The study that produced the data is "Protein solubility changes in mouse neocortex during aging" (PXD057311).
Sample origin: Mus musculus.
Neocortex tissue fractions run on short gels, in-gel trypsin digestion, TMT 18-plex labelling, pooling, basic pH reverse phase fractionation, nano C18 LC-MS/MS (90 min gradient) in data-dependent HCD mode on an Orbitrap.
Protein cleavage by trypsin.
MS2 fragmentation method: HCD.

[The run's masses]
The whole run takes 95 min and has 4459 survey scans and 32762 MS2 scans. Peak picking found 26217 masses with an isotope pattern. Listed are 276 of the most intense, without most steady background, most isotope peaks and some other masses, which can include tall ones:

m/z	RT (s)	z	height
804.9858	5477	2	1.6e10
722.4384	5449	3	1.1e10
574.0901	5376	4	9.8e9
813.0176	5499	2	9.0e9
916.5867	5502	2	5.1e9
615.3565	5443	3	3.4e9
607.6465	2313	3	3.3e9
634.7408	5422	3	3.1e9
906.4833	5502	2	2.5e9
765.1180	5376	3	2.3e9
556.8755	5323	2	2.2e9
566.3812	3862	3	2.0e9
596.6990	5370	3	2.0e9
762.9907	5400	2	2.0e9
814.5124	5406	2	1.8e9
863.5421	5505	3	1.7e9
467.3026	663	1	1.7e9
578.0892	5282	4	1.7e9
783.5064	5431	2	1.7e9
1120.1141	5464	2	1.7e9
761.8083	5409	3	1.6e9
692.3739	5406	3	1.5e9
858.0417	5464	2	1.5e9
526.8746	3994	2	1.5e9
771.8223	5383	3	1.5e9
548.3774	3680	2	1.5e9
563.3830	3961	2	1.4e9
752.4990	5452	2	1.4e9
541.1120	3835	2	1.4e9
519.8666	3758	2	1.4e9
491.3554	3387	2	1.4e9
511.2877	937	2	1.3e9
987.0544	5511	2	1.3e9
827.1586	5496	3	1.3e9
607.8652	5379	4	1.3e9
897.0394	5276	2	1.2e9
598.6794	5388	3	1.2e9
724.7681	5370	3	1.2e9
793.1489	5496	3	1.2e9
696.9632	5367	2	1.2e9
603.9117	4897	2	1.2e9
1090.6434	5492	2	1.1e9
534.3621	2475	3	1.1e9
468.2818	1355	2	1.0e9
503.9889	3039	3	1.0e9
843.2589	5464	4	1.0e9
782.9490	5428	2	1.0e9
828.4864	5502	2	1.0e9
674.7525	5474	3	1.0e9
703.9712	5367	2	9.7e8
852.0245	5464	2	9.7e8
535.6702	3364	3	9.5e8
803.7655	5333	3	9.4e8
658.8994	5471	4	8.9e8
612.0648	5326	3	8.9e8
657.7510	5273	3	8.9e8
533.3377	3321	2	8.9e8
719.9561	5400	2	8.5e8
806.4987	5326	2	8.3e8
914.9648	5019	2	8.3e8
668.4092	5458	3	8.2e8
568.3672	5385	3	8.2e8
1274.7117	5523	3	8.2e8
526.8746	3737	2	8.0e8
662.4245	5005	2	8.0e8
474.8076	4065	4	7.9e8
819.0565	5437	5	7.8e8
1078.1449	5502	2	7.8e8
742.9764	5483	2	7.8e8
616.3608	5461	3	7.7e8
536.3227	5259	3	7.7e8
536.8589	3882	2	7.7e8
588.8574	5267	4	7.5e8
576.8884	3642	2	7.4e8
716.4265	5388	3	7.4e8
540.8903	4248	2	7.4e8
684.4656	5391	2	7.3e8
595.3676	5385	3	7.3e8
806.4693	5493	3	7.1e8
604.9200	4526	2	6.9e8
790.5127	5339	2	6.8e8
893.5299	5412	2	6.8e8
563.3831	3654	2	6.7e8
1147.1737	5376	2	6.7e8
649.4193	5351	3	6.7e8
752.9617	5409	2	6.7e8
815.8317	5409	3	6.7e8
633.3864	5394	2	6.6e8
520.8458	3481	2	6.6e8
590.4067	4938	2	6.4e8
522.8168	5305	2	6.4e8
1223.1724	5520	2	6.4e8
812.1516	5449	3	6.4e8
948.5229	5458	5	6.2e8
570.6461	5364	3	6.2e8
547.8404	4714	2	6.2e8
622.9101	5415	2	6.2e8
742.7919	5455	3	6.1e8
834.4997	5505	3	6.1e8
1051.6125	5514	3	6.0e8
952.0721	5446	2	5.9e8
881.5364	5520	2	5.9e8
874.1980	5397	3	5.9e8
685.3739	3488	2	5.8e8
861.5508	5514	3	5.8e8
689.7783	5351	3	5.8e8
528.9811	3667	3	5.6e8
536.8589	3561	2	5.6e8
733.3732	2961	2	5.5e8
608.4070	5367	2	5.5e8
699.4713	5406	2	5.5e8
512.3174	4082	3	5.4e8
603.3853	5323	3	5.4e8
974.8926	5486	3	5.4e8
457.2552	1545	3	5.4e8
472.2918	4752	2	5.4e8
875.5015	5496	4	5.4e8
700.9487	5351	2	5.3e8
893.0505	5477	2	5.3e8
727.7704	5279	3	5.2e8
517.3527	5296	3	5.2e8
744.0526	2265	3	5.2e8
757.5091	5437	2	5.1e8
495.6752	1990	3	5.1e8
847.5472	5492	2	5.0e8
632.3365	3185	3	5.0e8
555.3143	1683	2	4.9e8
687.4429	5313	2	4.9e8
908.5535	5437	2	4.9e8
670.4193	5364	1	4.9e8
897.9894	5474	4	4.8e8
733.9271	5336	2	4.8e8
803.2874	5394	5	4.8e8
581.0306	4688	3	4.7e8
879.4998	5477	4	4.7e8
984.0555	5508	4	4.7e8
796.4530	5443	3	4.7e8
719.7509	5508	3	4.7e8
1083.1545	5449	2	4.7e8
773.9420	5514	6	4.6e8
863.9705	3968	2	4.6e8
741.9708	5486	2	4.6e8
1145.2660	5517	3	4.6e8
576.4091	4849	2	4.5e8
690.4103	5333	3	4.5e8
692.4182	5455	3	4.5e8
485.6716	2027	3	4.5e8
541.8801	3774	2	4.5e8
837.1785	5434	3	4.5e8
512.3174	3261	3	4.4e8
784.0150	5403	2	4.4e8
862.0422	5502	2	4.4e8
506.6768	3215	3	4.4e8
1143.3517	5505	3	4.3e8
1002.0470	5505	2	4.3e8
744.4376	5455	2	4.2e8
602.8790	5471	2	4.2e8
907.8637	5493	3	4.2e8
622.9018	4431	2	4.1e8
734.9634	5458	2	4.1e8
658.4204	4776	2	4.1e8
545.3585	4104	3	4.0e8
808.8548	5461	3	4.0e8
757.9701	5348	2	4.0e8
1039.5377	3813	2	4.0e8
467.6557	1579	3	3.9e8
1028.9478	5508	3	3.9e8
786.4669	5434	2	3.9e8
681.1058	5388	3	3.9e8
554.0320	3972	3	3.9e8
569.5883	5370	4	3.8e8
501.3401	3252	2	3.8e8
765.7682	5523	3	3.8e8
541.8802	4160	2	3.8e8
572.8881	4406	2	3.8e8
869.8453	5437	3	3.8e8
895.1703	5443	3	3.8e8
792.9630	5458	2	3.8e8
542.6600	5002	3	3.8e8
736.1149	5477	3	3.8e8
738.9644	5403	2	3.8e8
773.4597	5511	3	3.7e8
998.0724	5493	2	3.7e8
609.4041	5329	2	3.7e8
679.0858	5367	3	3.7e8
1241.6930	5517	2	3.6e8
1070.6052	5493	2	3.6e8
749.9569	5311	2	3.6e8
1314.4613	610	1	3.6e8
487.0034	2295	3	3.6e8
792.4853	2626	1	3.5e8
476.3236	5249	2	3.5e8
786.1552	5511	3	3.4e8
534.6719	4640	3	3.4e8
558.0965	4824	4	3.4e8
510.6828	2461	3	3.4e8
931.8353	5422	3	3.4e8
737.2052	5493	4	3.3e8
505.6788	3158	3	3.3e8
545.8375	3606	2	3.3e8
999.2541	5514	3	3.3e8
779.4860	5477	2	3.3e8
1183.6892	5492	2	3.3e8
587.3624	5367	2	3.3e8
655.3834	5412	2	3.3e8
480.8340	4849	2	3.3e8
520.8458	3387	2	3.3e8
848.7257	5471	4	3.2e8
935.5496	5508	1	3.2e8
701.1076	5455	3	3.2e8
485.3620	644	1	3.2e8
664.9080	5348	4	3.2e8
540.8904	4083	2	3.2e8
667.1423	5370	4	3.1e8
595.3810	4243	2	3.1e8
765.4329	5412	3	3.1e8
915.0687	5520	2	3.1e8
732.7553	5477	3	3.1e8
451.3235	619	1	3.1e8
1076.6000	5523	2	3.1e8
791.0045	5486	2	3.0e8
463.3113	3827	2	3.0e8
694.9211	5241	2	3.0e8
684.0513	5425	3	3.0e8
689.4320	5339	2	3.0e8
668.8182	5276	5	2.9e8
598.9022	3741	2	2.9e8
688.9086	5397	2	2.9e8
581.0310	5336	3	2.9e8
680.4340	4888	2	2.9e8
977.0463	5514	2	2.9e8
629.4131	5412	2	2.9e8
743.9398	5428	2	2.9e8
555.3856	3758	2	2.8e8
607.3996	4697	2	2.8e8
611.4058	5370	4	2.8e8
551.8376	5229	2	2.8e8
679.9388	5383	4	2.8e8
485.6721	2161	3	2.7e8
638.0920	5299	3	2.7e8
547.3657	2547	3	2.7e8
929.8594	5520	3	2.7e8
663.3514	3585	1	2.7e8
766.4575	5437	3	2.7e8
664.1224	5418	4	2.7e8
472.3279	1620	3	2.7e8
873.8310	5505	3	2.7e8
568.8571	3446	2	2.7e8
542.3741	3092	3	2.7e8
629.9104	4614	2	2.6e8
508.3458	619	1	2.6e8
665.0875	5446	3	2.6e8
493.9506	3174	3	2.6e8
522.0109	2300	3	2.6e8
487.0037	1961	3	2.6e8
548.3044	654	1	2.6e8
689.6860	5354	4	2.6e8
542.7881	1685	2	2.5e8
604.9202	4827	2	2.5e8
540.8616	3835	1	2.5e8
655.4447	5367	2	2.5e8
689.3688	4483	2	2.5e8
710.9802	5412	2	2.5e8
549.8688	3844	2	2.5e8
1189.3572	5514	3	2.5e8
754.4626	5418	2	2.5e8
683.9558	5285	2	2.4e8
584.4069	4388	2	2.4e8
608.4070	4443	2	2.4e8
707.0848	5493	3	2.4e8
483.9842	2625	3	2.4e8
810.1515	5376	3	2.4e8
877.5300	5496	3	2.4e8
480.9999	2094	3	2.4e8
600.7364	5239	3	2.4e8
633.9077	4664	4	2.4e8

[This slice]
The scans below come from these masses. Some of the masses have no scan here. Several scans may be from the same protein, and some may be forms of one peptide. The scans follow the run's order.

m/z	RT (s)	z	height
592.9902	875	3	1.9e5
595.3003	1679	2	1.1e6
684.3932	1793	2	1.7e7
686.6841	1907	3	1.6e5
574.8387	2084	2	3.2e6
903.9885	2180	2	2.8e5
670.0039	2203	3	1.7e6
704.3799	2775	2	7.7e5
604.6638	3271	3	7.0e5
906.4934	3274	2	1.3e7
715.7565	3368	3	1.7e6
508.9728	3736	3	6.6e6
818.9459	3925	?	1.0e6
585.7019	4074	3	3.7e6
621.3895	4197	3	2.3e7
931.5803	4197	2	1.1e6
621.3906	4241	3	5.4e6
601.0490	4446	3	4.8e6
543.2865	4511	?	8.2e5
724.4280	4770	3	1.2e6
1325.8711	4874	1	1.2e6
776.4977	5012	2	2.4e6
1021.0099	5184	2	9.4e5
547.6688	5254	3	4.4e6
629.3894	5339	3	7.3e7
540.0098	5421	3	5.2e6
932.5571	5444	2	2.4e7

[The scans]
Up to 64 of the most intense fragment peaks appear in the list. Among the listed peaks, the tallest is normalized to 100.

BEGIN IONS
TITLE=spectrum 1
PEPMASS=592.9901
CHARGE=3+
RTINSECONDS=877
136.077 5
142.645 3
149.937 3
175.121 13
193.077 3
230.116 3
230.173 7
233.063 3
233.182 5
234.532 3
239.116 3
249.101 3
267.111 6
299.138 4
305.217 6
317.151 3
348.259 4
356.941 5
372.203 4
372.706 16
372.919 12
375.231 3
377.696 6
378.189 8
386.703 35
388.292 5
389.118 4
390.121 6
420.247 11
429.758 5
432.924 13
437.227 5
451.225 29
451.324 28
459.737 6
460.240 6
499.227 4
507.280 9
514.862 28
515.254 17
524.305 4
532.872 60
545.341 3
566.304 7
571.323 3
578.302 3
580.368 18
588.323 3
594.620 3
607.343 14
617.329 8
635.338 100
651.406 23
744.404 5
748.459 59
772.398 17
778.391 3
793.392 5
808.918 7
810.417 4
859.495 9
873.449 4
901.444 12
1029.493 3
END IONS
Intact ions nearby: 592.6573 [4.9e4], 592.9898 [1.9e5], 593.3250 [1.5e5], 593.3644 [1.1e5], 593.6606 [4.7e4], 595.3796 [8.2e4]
Suggested sequence: (tmtpro)-DSQHEQPAEK(tmtpro) 99%
Fragment matches: 635.338 b3 | 748.459 y4 | 386.703 b4^2 | 451.225 b5^2 | 451.324 y1 | 651.406 y3 | 580.368 y2 | 515.254 b6^2 | 772.398 b4 | 607.343 a3 | 901.444 b5 | 420.247 b1 | 859.495 y5-17 | 507.280 b2 | 617.329 b3-18 | 378.189 b4-17^2 | 305.217 tag ion | 267.111 int HE | 377.696 b4-18^2 | 429.758 y5-18^2 | 744.404 a4 | 873.449 a5 | 249.101 int HE-18 | 239.116 int HE-28 | 1029.493 b6

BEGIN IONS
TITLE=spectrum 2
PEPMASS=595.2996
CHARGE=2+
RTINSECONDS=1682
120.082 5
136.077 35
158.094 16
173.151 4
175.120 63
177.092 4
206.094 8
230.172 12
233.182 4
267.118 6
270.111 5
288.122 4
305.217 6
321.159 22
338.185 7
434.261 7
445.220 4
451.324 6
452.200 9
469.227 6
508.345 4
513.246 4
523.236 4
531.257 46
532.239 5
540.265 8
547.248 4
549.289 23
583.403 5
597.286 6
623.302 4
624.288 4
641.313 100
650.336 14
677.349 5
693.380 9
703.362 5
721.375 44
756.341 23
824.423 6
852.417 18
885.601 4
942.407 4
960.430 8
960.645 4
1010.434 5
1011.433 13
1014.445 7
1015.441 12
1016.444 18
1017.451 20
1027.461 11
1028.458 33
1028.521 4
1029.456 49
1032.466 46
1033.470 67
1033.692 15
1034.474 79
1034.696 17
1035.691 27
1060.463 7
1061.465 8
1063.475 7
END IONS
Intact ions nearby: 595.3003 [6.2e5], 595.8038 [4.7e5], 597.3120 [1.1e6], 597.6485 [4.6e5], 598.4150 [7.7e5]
Suggested sequence: (tmtpro)-EDTAMYR 99%
Fragment matches: 641.313 y5 | 175.120 y1 | 721.375 b4 | 136.077 immonium Y | 549.289 b2 | 756.341 y6 | 321.159 y5^2 | 852.417 b5 | 158.094 y1-17 | 650.336 b3 | 452.200 y3-17 | 693.380 a4 | 540.265 y4 | 434.261 b1 | 338.185 y2 | 305.217 tag ion | 469.227 y3 | 824.423 a5 | 270.111 int DTA-18 | 703.362 b4-18 | 623.302 y5-18 | 288.122 int DTA | 624.288 y5-17 | 523.236 y4-17

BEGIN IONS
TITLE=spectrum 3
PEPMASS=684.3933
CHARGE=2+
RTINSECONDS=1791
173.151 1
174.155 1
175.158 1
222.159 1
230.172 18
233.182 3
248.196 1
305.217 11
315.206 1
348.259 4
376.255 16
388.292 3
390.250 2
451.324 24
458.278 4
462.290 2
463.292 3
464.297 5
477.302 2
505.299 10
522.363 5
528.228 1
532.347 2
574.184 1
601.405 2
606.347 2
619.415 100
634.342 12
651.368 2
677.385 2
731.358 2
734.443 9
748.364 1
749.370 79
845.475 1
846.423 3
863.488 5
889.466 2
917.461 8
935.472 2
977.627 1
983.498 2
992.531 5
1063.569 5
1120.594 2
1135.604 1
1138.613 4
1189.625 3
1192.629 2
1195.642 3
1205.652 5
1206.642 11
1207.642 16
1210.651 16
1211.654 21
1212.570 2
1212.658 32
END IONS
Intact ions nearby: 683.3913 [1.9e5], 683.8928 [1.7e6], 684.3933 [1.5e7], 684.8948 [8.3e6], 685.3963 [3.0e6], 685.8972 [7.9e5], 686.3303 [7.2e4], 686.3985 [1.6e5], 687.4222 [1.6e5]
Suggested sequence: (tmtpro)-AEEDPAK(tmtpro) 99%
Fragment matches: 619.415 y3 | 749.370 b4 | 451.324 y1 | 376.255 b1 | 634.342 b3 | 305.217 tag ion | 505.299 b2 | 734.443 y4 | 917.461 b6 | 992.531 y6 | 522.363 y2 | 863.488 y5 | 348.259 a1 | 846.423 b5 | 889.466 a6 | 477.302 a2 | 606.347 a3 | 601.405 y3-18 | 731.358 b4-18 | 845.475 y5-18

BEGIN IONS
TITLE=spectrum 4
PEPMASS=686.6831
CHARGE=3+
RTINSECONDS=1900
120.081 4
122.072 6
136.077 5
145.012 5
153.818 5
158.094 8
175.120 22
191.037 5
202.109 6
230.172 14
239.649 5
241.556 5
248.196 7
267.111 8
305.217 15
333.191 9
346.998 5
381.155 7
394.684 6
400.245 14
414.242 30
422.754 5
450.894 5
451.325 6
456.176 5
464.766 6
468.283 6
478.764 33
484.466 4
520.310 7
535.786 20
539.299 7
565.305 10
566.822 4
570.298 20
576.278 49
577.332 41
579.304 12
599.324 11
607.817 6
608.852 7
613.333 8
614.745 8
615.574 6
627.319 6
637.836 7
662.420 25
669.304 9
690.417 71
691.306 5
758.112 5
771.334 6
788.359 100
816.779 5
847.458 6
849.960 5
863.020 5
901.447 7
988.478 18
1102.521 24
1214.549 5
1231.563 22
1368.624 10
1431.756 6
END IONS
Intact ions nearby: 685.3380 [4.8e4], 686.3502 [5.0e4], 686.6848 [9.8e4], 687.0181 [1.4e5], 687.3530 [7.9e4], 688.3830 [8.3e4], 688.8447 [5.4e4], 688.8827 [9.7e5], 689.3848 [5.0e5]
Suggested sequence: (tmtpro)-SQGLHENSIPDNETGR 99%
Fragment matches: 788.359 y7 | 690.417 b4 | 576.278 y5 | 577.332 b3 | 478.764 b6^2 | 414.242 b5^2 | 662.420 a4 | 1102.521 y10 | 175.120 y1 | 1231.563 y11 | 535.786 b7^2 | 570.298 b8-18^2 | 988.478 y9 | 305.217 tag ion | 579.304 b8^2 | 1368.624 y12 | 333.191 y3 | 158.094 y1-17 | 267.111 int HE | 901.447 y8 | 381.155 int HEN | 520.310 b2 | 394.684 y7^2 | 771.334 y7-17 | 691.306 y6 | 1214.549 y11-17 | 456.176 int PDNE

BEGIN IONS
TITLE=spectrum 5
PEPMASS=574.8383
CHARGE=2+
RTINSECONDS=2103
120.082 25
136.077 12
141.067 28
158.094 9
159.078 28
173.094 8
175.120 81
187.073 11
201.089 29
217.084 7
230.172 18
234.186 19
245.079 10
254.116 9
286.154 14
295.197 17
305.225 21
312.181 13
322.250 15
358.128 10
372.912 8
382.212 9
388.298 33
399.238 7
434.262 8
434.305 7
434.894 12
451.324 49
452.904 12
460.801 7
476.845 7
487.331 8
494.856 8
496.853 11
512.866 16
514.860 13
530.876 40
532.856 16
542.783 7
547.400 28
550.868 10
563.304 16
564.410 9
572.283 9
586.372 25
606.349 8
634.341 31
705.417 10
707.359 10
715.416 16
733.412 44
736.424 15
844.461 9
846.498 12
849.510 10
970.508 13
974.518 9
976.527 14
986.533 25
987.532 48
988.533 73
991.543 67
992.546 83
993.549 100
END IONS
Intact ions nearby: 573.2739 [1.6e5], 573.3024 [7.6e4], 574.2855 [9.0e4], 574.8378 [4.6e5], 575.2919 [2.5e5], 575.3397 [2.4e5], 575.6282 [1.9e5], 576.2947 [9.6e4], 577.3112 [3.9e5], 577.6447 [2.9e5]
Suggested sequence: (tmtpro)-EEAVLQR 98%
Fragment matches: 175.120 y1 | 733.412 b4 | 634.341 b3 | 586.372 y5 | 715.416 y6 | 563.304 b2 | 286.154 y2-17 | 846.498 b5 | 705.417 a4 | 158.094 y1-17 | 434.262 b1 | 606.349 a3 | 399.238 y3-17

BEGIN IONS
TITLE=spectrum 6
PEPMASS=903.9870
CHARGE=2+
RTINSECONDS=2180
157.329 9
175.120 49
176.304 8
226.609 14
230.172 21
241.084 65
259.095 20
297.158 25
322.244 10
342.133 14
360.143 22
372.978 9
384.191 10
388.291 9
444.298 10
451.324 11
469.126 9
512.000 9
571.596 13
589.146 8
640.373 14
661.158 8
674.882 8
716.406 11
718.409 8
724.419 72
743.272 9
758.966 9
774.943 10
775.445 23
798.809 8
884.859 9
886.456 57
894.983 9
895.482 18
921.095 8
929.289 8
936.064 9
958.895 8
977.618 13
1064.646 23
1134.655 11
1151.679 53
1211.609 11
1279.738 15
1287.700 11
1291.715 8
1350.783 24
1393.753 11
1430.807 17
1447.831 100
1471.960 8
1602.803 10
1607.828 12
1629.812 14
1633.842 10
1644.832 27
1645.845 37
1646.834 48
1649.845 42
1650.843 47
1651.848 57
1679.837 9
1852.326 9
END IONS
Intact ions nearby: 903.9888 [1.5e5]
Suggested sequence: (ac)-SETPAQSSIK(tmtpro)QER 99%
Fragment matches: 1447.831 y10 | 724.419 y10^2 | 241.084 b2-18 | 1151.679 y7 | 175.120 y1 | 297.158 int PAQ | 1350.783 y9 | 1064.646 y6 | 360.143 b3 | 259.095 b2 | 895.482 precursor-18^2 isotope | 1430.807 y10-17 | 1279.738 y8 | 342.133 b3-18 | 640.373 y8^2 | 977.618 y5 | 1134.655 y7-17 | 384.191 int PAQS | 774.943 y11^2 | 894.983 precursor-18^2

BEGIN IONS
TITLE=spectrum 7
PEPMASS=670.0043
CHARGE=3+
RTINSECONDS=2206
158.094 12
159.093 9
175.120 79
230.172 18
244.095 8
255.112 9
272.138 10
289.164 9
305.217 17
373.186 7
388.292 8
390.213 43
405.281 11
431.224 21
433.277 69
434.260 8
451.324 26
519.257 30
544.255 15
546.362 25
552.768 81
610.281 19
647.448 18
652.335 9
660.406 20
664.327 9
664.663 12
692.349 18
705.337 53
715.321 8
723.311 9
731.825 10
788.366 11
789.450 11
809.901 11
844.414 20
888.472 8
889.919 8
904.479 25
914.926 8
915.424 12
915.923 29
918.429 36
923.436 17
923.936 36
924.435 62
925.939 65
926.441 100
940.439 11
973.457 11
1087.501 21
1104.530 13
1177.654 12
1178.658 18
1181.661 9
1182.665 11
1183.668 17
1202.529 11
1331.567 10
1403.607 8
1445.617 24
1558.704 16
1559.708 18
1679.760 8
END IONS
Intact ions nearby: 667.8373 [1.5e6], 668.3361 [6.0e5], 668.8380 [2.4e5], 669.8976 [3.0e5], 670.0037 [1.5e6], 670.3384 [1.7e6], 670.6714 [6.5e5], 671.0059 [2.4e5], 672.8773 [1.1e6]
Suggested sequence: (tmtpro)-QINEDNERWETNR 99%
Fragment matches: 552.768 y8^2 | 175.120 y1 | 433.277 b1 | 705.337 y5 | 390.213 y3 | 519.257 y4 | 904.479 b5 | 546.362 b2 | 1445.617 y11-17 | 431.224 y6^2 | 1087.501 y8-17 | 660.406 b3 | 844.414 y6-17 | 610.281 y9^2 | 1559.708 y12-17 isotope | 305.217 tag ion | 1558.704 y12-17 | 544.255 y8-17^2 | 1104.530 y8 | 158.094 y1-17 | 664.663 precursor-17^3 isotope | 788.366 y12^2 | 973.457 y7-17 | 405.281 a1 | 1202.529 y9-17 | 809.901 b10^2 | 789.450 b4 | 1331.567 y10-17 | 272.138 y2-17 | 731.825 y11^2 | 723.311 y11-17^2 | 159.093 immonium W | 289.164 y2 | 652.335 b8^2 | 664.327 precursor-17^3 | 244.095 int NE | 373.186 y3-17

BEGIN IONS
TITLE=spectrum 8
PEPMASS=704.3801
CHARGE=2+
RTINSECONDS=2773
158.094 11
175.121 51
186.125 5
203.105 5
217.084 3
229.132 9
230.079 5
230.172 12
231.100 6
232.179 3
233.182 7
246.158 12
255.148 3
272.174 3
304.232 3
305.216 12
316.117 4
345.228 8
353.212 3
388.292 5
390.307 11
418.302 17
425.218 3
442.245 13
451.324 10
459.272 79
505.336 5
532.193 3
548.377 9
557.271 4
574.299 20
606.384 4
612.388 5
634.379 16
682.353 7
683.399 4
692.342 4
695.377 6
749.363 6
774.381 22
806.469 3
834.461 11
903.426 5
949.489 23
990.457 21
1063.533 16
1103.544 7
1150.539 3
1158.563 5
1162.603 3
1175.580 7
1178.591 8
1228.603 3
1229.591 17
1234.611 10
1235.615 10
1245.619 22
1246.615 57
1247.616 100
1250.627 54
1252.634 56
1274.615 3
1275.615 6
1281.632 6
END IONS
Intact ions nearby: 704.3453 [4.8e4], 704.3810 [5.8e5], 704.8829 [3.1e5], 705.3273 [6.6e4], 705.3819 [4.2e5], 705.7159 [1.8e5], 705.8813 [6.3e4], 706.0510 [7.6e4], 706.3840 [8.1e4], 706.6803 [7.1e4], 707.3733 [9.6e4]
Suggested sequence: (tmtpro)-LSEAEDNVAR 99%
Fragment matches: 459.272 y4 | 175.121 y1 | 949.489 b6 | 774.381 y7 | 990.457 y9 | 574.299 y5 | 418.302 b1 | 1063.533 b7 | 634.379 b3 | 442.245 y4-17 | 246.158 y2 | 305.216 tag ion | 834.461 b5 | 158.094 y1-17 | 390.307 a1 | 229.132 y2-17 | 345.228 y3 | 695.377 precursor-18^2 | 903.426 y8 | 505.336 b2 | 230.079 int DN | 606.384 a3 | 557.271 y5-17 | 316.117 int AED | 217.084 int SE | 1162.603 b8 | 806.469 a5

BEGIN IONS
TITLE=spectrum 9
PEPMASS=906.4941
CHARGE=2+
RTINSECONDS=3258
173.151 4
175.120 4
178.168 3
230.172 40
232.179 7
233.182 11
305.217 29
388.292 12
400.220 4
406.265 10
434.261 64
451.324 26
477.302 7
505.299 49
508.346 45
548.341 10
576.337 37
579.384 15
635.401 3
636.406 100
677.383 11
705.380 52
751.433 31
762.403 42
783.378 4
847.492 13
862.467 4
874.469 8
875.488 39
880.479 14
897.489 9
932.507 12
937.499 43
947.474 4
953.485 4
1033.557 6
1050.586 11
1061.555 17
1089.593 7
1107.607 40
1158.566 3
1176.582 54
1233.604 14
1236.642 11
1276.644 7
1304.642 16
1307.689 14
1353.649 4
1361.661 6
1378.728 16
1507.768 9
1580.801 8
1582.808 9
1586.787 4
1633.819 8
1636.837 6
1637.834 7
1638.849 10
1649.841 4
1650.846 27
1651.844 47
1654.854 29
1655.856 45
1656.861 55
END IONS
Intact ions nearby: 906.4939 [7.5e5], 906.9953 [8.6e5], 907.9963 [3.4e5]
Suggested sequence: (tmtpro)-EAAEGLGEDGAGK(tmtpro) 99%
Fragment matches: 636.406 y4 | 434.261 b1 | 1176.582 b9 | 705.380 b4 | 505.299 b2 | 508.346 y2 | 937.499 y7 | 762.403 b5 | 1107.607 y9 | 875.488 b6 | 576.337 b3 | 751.433 y5 | 305.217 tag ion | 451.324 y1 | 1061.555 b8 | 1304.642 b11 | 1378.728 y12 | 579.384 y3 | 880.479 y6 | 1233.604 b10 | 1307.689 y11 | 847.492 a6 | 932.507 b7 | 1236.642 y10 | 677.383 a4 | 1050.586 y8 | 406.265 a1 | 548.341 a3 | 897.489 precursor-18^2 | 477.302 a2 | 1276.644 a11 | 1089.593 y9-18 | 1361.661 b12 | 1033.557 y8-17 | 862.467 y6-18 | 1158.566 b9-18

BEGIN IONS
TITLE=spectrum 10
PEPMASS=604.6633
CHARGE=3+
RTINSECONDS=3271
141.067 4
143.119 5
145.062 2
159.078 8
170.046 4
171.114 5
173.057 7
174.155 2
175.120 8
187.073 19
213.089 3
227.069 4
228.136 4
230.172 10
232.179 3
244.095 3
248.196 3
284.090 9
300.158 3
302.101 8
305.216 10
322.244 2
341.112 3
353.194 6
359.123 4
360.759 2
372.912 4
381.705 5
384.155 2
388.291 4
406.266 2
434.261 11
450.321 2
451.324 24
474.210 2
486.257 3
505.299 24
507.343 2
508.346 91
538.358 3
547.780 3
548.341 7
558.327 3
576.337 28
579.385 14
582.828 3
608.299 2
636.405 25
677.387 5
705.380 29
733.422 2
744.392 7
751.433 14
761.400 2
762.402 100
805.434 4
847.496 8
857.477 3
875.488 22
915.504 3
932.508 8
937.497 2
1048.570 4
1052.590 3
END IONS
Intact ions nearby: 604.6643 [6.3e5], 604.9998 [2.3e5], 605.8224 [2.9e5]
The same neutral mass as scan 9, at another charge and at about the same time. Recurring here: scan 9's b6, b7, y1, y2, y3, y4, y5 and y7.
Suggested sequence: (tmtpro)-EAAEGLGEDGAGK(tmtpro) 99%
Fragment matches: 762.402 b5 | 508.346 y2 | 705.380 b4 | 576.337 b3 | 636.405 y4 | 451.324 y1 | 505.299 b2 | 875.488 b6 | 187.073 int EG | 579.385 y3 | 751.433 y5 | 434.261 b1 | 305.216 tag ion | 284.090 int GED-18 | 932.508 b7 | 847.496 a6 | 159.078 int EG-28 | 302.101 int GED | 744.392 b5-18 | 173.057 int DG | 548.341 a3 | 677.387 a4 | 143.119 int GL-28 | 171.114 int GL | 359.123 int GEDG | 228.136 int GLG | 244.095 int DGA | 558.327 b3-18 | 300.158 int EGL | 857.477 b6-18 | 145.062 int DG-28 | 937.497 y7 | 406.266 a1 | 733.422 y5-18

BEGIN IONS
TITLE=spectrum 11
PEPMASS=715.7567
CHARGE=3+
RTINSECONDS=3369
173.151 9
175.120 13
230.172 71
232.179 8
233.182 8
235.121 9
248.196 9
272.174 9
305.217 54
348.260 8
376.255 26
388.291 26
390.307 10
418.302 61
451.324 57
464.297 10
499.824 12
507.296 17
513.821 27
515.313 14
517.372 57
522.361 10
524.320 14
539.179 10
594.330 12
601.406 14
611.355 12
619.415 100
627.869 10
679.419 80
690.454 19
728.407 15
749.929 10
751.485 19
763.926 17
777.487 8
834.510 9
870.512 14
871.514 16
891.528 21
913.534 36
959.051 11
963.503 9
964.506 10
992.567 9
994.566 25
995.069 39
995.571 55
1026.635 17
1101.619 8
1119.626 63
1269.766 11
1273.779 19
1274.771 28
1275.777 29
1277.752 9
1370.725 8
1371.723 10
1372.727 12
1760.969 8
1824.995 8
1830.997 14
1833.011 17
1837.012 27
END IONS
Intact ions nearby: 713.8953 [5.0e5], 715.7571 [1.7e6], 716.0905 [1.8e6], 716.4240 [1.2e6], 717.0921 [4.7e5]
Suggested sequence: (tmtpro)-AMSK(tmtpro)PMGGSAPAK(tmtpro) 99%
Fragment matches: 619.415 y3 | 1119.626 y9 | 451.324 y1 | 305.217 tag ion | 513.821 b4^2 | 376.255 b1 | 891.528 y7 | 690.454 y4 | 1026.635 b4 | 763.926 b10^2 | 507.296 b2 | 728.407 b9^2 | 601.406 y3-18 | 594.330 b3 | 627.869 b6^2 | 522.361 y2 | 834.510 y6 | 1101.619 y9-18 | 777.487 y5 | 348.260 a1

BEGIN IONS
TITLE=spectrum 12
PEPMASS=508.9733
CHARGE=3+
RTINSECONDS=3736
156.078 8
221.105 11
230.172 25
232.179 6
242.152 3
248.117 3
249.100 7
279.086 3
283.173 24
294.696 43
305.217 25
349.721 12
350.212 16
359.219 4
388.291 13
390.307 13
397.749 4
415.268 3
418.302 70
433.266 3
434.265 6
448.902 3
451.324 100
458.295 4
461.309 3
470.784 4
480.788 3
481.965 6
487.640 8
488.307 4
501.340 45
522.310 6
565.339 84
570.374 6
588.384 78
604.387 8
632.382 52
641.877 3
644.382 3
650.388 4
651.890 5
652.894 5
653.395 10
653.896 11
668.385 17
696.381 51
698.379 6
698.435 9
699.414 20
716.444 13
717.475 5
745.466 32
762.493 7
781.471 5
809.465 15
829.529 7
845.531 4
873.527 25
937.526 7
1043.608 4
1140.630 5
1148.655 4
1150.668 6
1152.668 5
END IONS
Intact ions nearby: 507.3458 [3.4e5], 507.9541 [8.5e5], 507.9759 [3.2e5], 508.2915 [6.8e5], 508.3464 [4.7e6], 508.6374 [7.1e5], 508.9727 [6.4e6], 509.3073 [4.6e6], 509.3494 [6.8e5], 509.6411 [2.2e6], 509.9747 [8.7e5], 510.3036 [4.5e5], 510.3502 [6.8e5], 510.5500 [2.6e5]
Suggested sequence: (tmtpro)-LM(ox)MLQHK(tmtpro) 99%
Fragment matches: 451.324 y1 | 565.339 b2 | 588.384 y2 | 418.302 b1 | 632.382 b3-64 | 696.381 b3 | 501.340 b2-64 | 294.696 y2^2 | 745.466 b4-64 | 305.217 tag ion | 873.527 b5-64 | 699.414 y3-17 | 668.385 a3 | 350.212 y3-17^2 | 809.465 b4 | 716.444 y3 | 390.307 a1 | 698.435 y3-18 | 487.640 precursor-64^3 | 829.529 y4 | 937.526 b5 | 570.374 y2-18 | 781.471 a4 | 1043.608 y6-64 | 415.268 y4^2 | 480.788 y5^2 | 242.152 int LQ | 279.086 int M(ox)M

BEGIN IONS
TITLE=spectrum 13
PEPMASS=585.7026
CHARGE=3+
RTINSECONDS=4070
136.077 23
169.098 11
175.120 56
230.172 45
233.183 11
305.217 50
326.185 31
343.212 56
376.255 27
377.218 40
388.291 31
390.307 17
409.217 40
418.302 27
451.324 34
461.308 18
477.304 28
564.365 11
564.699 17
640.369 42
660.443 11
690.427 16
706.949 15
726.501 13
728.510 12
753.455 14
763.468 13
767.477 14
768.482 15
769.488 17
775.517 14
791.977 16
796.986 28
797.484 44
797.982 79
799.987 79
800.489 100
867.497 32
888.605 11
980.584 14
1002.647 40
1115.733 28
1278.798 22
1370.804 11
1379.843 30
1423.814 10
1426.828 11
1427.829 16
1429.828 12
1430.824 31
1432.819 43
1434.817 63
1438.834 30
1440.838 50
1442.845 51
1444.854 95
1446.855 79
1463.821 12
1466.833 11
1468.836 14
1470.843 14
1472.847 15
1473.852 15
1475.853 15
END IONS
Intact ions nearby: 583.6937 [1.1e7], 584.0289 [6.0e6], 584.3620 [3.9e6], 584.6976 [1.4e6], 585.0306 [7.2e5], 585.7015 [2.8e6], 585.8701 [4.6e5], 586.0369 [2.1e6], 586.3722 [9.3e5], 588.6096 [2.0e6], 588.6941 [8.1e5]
Suggested sequence: (tmtpro)-ATYINLK(tmtpro)PAR 99%
Fragment matches: 343.212 y3 | 175.120 y1 | 305.217 tag ion | 640.369 b3 | 1002.647 y6 | 867.497 b5 | 326.185 y3-17 | 1379.843 y9 | 477.304 b2 | 1115.733 y7 | 376.255 b1 | 136.077 immonium Y | 1278.798 y8 | 690.427 y9^2 | 706.949 b7^2 | 753.455 b4 | 775.517 y4 | 980.584 b6 | 660.443 int NLK(tmtpro) | 888.605 y5

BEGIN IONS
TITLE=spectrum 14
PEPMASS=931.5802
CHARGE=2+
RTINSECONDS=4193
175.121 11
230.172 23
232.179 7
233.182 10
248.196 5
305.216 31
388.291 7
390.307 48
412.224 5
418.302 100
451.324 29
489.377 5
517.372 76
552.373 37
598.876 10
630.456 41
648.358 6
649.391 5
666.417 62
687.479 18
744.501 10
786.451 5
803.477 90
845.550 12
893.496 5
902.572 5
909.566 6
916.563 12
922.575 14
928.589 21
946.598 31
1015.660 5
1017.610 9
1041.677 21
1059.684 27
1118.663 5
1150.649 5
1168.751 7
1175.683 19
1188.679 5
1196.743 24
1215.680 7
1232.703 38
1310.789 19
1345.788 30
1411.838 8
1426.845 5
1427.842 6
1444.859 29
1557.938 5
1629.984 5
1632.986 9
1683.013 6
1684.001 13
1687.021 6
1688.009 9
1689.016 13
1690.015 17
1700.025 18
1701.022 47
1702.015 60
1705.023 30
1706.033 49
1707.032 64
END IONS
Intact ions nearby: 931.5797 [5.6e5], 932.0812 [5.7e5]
Suggested sequence: (tmtpro)-IVLGGTTIHNTK(tmtpro) 99%
Fragment matches: 418.302 b1 | 803.477 y4 | 517.372 b2 | 666.417 y3 | 390.307 a1 | 630.456 b3 | 1232.703 y9 | 552.373 y2 | 946.598 b7 | 305.216 tag ion | 1345.788 y10 | 1444.859 y11 | 451.324 y1 | 1059.684 b8 | 1196.743 b9 | 928.589 b7-18 | 1041.677 b8-18 | 1175.683 y8 | 1310.789 b10 | 687.479 b4 | 922.575 precursor-18^2 | 845.550 b6 | 916.563 y5 | 744.501 b5 | 598.876 b9^2 | 1017.610 y6 | 1411.838 b11 | 1215.680 y9-17 | 1168.751 a9 | 1427.842 y11-17 | 489.377 a2 | 1118.663 y7 | 786.451 y4-17 | 1426.845 y11-18 | 649.391 y3-17

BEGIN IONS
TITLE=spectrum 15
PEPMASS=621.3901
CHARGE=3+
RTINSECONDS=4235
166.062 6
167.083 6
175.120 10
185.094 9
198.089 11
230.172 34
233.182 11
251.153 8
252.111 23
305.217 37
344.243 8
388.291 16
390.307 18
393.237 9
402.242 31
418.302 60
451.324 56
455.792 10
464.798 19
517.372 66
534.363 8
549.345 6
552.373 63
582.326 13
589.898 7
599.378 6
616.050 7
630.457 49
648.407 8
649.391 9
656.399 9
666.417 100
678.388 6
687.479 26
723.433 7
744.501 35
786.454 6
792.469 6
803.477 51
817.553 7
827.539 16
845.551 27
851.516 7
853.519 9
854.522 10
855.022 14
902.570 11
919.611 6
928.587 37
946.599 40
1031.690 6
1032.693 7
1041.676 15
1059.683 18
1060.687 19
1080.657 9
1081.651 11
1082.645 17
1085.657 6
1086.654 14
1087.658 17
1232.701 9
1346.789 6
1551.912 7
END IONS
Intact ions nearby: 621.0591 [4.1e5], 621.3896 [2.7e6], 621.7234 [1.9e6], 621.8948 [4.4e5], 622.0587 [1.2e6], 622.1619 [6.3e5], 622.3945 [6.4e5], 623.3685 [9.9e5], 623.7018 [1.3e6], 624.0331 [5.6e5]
Same neutral mass as scan 14, in a different charge state. The peaks in common include scan 14's b6, b7, b8, y1, y2, y3, y4 and y9.
Suggested sequence: (tmtpro)-IVLGGTTIHNTK(tmtpro) 99%
Fragment matches: 666.417 y3 | 517.372 b2 | 552.373 y2 | 418.302 b1 | 451.324 y1 | 803.477 y4 | 630.457 b3 | 946.599 b7 | 305.217 tag ion | 928.587 b7-18 | 744.501 b5 | 402.242 y4^2 | 845.551 b6 | 687.479 b4 | 252.111 int HN | 1060.687 b8 isotope | 390.307 a1 | 1059.683 b8 | 827.539 b6-18 | 1041.676 b8-18 | 649.391 y3-17 | 393.237 y4-18^2 | 1232.701 y9 | 648.407 y3-18 | 534.363 y2-18 | 251.153 int IH | 817.553 a6 | 1032.693 a8 isotope | 1031.690 a8 | 786.454 y4-17

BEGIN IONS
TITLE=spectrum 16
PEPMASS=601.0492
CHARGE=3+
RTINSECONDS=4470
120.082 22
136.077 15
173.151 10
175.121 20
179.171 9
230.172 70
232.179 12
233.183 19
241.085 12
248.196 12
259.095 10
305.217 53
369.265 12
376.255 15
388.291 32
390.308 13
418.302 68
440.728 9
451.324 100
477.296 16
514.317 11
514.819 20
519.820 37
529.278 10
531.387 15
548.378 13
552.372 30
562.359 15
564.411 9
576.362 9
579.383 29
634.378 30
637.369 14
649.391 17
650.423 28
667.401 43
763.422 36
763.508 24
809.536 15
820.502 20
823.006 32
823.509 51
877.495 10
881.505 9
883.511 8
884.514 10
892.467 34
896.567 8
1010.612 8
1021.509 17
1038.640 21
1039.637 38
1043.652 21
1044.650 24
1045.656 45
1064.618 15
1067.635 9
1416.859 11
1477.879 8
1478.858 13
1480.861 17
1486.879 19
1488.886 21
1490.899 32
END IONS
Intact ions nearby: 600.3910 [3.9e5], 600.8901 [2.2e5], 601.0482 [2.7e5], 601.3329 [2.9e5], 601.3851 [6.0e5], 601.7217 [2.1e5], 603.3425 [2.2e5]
Suggested sequence: (tmtpro)-K(tmtpro)WDLAQK(tmtpro) 99%
Fragment matches: 451.324 y1 | 305.217 tag ion | 667.401 b6-17^2 | 519.820 b3^2 | 579.383 y2 | 650.423 y3 | 763.508 y4 | 1038.640 b3 | 562.359 y2-17 | 1064.618 y6 | 369.265 b1^2 | 576.362 b4^2
Likely co-fragmented peptide: (tmtpro)-ISEEEELDTK(tmtpro), charge 3, m/z 601.00; its peaks: 552.372 y2 | 634.378 b3 | 763.422 b4 | 892.467 b5 | 1021.509 b6

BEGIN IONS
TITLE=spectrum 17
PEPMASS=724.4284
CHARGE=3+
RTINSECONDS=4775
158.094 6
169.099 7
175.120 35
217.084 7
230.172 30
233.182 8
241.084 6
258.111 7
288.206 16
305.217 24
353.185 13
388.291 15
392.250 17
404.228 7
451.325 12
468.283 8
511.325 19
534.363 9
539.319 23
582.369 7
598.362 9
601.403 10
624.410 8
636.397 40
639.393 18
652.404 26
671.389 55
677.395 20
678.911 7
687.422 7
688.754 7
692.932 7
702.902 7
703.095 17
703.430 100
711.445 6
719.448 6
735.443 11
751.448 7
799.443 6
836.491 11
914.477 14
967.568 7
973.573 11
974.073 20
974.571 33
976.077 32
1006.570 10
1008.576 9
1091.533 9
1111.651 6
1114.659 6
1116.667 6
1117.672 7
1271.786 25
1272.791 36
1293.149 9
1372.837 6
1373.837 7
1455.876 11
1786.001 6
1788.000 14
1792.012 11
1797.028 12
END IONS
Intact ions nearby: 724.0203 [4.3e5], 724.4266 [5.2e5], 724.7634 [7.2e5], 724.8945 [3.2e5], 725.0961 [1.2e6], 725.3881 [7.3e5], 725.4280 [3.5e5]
Suggested sequence: (tmtpro)-SFLM(ox)TPAK(tmtpro)PAVTQR 99%
Fragment matches: 671.389 y6 | 636.397 y9^2 | 1272.791 y9 isotope | 175.120 y1 | 652.404 b3 | 1271.786 y9 | 305.217 tag ion | 539.319 b2 | 511.325 a2 | 392.250 b1 | 703.095 precursor-64^3 | 735.443 b4-64 | 836.491 b5-64 | 1455.876 y11-64 | 601.403 int PAK(tmtpro) | 624.410 a3 | 404.228 y3 | 1373.837 y10 isotope | 1372.837 y10 | 158.094 y1-17 | 799.443 b4

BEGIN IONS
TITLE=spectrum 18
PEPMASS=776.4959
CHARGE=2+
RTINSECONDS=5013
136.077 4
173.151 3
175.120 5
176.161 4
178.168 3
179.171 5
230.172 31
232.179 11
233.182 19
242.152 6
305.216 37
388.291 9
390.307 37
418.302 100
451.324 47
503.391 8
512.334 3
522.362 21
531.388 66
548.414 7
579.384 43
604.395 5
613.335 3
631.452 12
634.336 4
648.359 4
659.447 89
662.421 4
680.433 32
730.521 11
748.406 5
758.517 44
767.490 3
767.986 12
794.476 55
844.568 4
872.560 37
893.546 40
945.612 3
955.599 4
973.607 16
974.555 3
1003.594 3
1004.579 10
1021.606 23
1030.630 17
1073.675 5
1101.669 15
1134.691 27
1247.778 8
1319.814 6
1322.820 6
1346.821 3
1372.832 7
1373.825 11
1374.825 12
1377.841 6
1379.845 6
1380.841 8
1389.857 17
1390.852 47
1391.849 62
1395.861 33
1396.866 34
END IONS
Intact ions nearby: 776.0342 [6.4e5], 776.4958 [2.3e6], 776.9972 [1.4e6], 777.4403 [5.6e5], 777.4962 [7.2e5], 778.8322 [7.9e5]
Suggested sequence: (tmtpro)-LLQVNTGAK(tmtpro) 99%
Fragment matches: 418.302 b1 | 659.447 b3 | 531.388 b2 | 794.476 y5 | 451.324 y1 | 758.517 b4 | 579.384 y3 | 893.546 y6 | 872.560 b5 | 390.307 a1 | 305.216 tag ion | 680.433 y4 | 1134.691 y8 | 1021.606 y7 | 522.362 y2 | 1030.630 b7 | 973.607 b6 | 1101.669 b8 | 631.452 a3 | 767.986 precursor-17^2 | 730.521 a4 | 1004.579 y7-17 | 503.391 a2 | 242.152 int LQ | 1073.675 a8 | 955.599 b6-18 | 844.568 a5 | 662.421 y4-18 | 767.490 precursor-18^2 | 1003.594 y7-18 | 945.612 a6

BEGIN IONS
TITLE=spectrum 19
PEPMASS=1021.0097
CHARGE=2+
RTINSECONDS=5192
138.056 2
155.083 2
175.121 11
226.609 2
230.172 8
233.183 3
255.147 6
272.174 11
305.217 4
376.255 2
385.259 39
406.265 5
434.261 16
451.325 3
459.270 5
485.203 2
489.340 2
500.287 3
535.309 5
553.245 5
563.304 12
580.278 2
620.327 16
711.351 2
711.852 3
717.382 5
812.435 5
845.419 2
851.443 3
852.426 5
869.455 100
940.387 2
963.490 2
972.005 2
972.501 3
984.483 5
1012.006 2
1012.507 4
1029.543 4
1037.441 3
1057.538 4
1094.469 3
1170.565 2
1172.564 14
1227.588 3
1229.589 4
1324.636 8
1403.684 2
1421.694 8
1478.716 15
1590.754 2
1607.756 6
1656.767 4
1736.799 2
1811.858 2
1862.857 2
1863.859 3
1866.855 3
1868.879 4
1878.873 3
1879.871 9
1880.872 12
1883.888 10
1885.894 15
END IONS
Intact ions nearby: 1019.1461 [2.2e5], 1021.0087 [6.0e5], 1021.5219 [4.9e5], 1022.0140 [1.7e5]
Suggested sequence: (tmtpro)-EEGPPGWDGPSQDLPR 99%
Fragment matches: 869.455 y8 | 385.259 y3 | 434.261 b1 | 620.327 b3 | 1478.716 y14 | 1172.564 b8 | 563.304 b2 | 175.121 y1 | 272.174 y2 | 1421.694 y13 | 1324.636 y12 | 1607.756 y15 | 255.147 y2-17 | 852.426 y8-17 | 984.483 y9 | 553.245 int PPGWD | 535.309 a2 | 406.265 a1 | 717.382 b4 | 812.435 y7 | 1229.589 b9 | 1057.538 b7 | 305.217 tag ion | 1656.767 b13 | 1029.543 a7 | 1012.507 precursor-18^2 isotope | 1227.588 y11 | 500.287 y4 | 711.852 y13^2 isotope | 851.443 y8-18 | 1012.006 precursor-18^2 | 711.351 y13^2 | 1170.565 y10 | 155.083 int GP | 1403.684 y13-18

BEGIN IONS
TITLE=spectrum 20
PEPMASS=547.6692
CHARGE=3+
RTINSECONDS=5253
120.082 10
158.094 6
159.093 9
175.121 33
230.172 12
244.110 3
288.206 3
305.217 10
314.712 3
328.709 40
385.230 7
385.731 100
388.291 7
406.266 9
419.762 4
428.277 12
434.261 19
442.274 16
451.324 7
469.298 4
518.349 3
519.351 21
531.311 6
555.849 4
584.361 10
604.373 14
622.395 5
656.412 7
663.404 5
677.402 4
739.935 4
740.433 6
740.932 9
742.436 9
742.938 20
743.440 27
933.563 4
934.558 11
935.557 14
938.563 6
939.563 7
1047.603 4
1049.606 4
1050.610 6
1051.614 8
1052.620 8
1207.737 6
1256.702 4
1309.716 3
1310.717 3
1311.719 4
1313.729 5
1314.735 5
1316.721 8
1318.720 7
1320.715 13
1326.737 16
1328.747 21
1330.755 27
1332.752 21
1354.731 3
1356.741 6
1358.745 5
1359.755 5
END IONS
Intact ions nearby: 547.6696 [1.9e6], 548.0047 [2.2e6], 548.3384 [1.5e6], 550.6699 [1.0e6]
Suggested sequence: (tmtpro)-EPFK(tmtpro)GWIR 99%
Fragment matches: 175.121 y1 | 434.261 b1 | 604.373 y7^2 | 584.361 b5^2 | 305.217 tag ion | 120.082 immonium F | 159.093 immonium W | 406.266 a1 | 1207.737 y7 | 158.094 y1-17 | 531.311 b2 | 677.402 b6^2 | 555.849 b4^2 | 288.206 y2

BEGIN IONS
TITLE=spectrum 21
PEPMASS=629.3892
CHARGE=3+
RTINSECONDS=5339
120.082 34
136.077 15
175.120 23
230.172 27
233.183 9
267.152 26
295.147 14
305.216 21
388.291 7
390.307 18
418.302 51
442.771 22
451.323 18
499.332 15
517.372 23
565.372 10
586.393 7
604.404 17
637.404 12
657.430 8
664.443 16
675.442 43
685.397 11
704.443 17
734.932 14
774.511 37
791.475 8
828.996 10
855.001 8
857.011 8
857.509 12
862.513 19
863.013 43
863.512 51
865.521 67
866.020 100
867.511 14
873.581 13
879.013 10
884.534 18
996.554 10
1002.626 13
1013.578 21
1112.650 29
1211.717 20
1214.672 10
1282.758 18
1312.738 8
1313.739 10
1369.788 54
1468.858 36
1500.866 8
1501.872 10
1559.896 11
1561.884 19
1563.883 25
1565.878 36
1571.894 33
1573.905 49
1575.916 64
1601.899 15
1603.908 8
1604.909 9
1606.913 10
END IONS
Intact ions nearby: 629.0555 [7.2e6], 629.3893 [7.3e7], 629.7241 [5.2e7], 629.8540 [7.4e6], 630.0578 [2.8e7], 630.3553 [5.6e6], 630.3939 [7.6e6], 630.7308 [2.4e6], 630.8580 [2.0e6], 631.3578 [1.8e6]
Suggested sequence: (tmtpro)-LVSAVVEYGGK(tmtpro)R 99%
Fragment matches: 1369.788 y10 | 418.302 b1 | 675.442 b4 | 774.511 b5 | 1468.858 y11 | 1112.650 y7 | 175.120 y1 | 517.372 b2 | 442.771 y5^2 | 305.216 tag ion | 1013.578 y6 | 1211.717 y8 | 1282.758 y9 | 884.534 y5 | 390.307 a1 | 704.443 y4-17 | 604.404 b3 | 664.443 y3 | 136.077 immonium Y | 867.511 y5-17 | 734.932 y11^2 | 873.581 b6 | 1002.626 b7 | 685.397 y10^2 | 996.554 y6-17 | 657.430 b4-18 | 586.393 b3-18

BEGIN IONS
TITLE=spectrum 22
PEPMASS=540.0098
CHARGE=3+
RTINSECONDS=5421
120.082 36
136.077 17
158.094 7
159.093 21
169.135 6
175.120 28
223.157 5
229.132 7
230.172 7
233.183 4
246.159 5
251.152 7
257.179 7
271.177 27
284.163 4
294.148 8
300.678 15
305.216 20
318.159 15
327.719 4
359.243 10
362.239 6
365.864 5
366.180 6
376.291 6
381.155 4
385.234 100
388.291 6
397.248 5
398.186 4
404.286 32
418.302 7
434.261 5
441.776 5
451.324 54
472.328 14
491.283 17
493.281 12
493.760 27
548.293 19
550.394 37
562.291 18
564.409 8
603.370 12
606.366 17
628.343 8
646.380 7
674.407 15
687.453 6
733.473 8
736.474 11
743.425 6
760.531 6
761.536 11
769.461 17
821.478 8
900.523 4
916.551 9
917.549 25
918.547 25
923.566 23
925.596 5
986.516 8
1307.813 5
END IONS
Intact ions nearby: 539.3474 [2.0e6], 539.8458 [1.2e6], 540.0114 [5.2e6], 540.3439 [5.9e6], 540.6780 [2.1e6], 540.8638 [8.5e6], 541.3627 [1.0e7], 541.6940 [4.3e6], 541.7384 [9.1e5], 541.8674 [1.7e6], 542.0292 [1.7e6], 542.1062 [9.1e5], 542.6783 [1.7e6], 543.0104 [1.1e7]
Suggested sequence: (tmtpro)-VHLDLWVK(tmtpro) 99%
Fragment matches: 385.234 b4^2 | 451.324 y1 | 550.394 y2 | 404.286 b1 | 271.177 b2^2 | 159.093 immonium W | 305.216 tag ion | 769.461 b4 | 736.474 y3 | 366.180 int HLD | 376.291 a1 | 441.776 b5^2 | 327.719 b3^2

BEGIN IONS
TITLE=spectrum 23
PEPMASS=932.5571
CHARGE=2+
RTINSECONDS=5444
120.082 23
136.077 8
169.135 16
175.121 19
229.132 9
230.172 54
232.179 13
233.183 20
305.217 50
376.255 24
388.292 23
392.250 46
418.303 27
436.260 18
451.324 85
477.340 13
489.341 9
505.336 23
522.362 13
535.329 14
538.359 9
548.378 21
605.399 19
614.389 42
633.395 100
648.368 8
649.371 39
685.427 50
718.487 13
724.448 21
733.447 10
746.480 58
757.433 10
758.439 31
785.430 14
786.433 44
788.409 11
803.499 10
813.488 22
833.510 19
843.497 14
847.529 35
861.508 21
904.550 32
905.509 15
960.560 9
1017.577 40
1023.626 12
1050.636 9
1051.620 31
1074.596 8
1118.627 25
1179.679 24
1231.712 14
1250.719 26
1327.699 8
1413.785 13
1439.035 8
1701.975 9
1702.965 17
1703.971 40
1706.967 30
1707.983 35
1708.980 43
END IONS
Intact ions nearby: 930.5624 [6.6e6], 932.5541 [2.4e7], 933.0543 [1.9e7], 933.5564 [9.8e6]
Suggested sequence: (tmtpro)-SLQLTGFQAYK(tmtpro) 99%
Fragment matches: 633.395 b3 | 451.324 y1 | 746.480 b4 | 685.427 y3 | 305.217 tag ion | 392.250 b1 | 614.389 y2 | 1017.577 y6 | 847.529 b5 | 904.550 b6 | 1051.620 b7 | 1250.719 b9 | 1118.627 y7 | 1179.679 b8 | 505.336 b2 | 120.082 immonium F | 813.488 y4 | 605.399 a3 | 1231.712 y8 | 718.487 a4 | 477.340 a2 | 1413.785 b10 | 1023.626 a7 | 960.560 y5 | 136.077 immonium Y

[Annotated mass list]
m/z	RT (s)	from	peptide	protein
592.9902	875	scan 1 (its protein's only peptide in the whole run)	(tmtpro)-DSQHEQPAEK(tmtpro)	Rbm19 (rests on one peptide)
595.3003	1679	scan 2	(tmtpro)-EDTAMYR	Fig4
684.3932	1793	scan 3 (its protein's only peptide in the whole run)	(tmtpro)-AEEDPAK(tmtpro)	Pitpna (rests on one peptide)
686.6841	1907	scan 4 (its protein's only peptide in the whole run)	(tmtpro)-SQGLHENSIPDNETGR	Gpbp1 (rests on one peptide)
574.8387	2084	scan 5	(tmtpro)-EEAVLQR	Fig4 (or a close relative)
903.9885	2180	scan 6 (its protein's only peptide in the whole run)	(ac)-SETPAQSSIK(tmtpro)QER	Etv6 (rests on one peptide)
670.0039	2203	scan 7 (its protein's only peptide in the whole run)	(tmtpro)-QINEDNERWETNR	Dhx38 (rests on one peptide)
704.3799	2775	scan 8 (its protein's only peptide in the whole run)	(tmtpro)-LSEAEDNVAR	Frmpd4 (rests on one peptide)
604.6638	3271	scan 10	(tmtpro)-EAAEGLGEDGAGK(tmtpro)	Cracdl
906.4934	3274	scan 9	(tmtpro)-EAAEGLGEDGAGK(tmtpro)	Cracdl
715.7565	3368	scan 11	(tmtpro)-AMSK(tmtpro)PMGGSAPAK(tmtpro)	Ckap5
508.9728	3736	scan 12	(tmtpro)-LM(ox)MLQHK(tmtpro)	Kif21a
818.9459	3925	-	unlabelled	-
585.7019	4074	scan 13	(tmtpro)-ATYINLK(tmtpro)PAR	Cuedc2
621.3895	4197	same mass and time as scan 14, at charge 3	(tmtpro)-IVLGGTTIHNTK(tmtpro)	Vps45
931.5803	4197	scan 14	(tmtpro)-IVLGGTTIHNTK(tmtpro)	Vps45
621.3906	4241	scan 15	(tmtpro)-IVLGGTTIHNTK(tmtpro)	Vps45
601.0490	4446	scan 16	(tmtpro)-K(tmtpro)WDLAQK(tmtpro)	Kif21a
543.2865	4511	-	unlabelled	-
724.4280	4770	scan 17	(tmtpro)-SFLM(ox)TPAK(tmtpro)PAVTQR	Cracdl
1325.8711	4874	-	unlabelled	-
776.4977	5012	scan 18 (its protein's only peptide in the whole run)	(tmtpro)-LLQVNTGAK(tmtpro)	Eml5 (rests on one peptide)
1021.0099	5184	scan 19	(tmtpro)-EEGPPGWDGPSQDLPR	Cuedc2
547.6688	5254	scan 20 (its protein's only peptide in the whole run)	(tmtpro)-EPFK(tmtpro)GWIR	Nrxn1 (rests on one peptide)
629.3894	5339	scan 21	(tmtpro)-LVSAVVEYGGK(tmtpro)R	Vps45
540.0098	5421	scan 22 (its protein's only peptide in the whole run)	(tmtpro)-VHLDLWVK(tmtpro)	Ubtf (rests on one peptide)
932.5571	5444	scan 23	(tmtpro)-SLQLTGFQAYK(tmtpro)	Vps11

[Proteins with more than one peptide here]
- Scans 2 and 5: 2 peptides of Polyphosphoinositide phosphatase (Fig4, Q91WF7). These scans cover residues 733-739 and 893-899 of its 907 residues. 1 of the peptides could also come from a close relative.
- Scans 9, 10 and 17: 2 peptides of Capping protein inhibiting regulator of actin like (Cracdl, E9Q3M9). These scans cover residues 13-25 and 1094-1107 of its 1175 residues.
- Scans 12 and 16: 2 peptides of Kinesin-like protein KIF21A (Kif21a, Q9QXL2). These scans cover residues 684-690 and 1565-1571 of its 1672 residues.
- Scans 13 and 19: 2 peptides of CUE domain-containing protein 2 (Cuedc2, Q9CXX9). These scans cover residues 184-199 and 270-279 of its 284 residues.
- Scans 14, 15 and 21: 2 peptides of Vacuolar protein sorting-associated protein 45 (Vps45, P97390). These scans cover residues 422-433 and 530-541 of its 570 residues.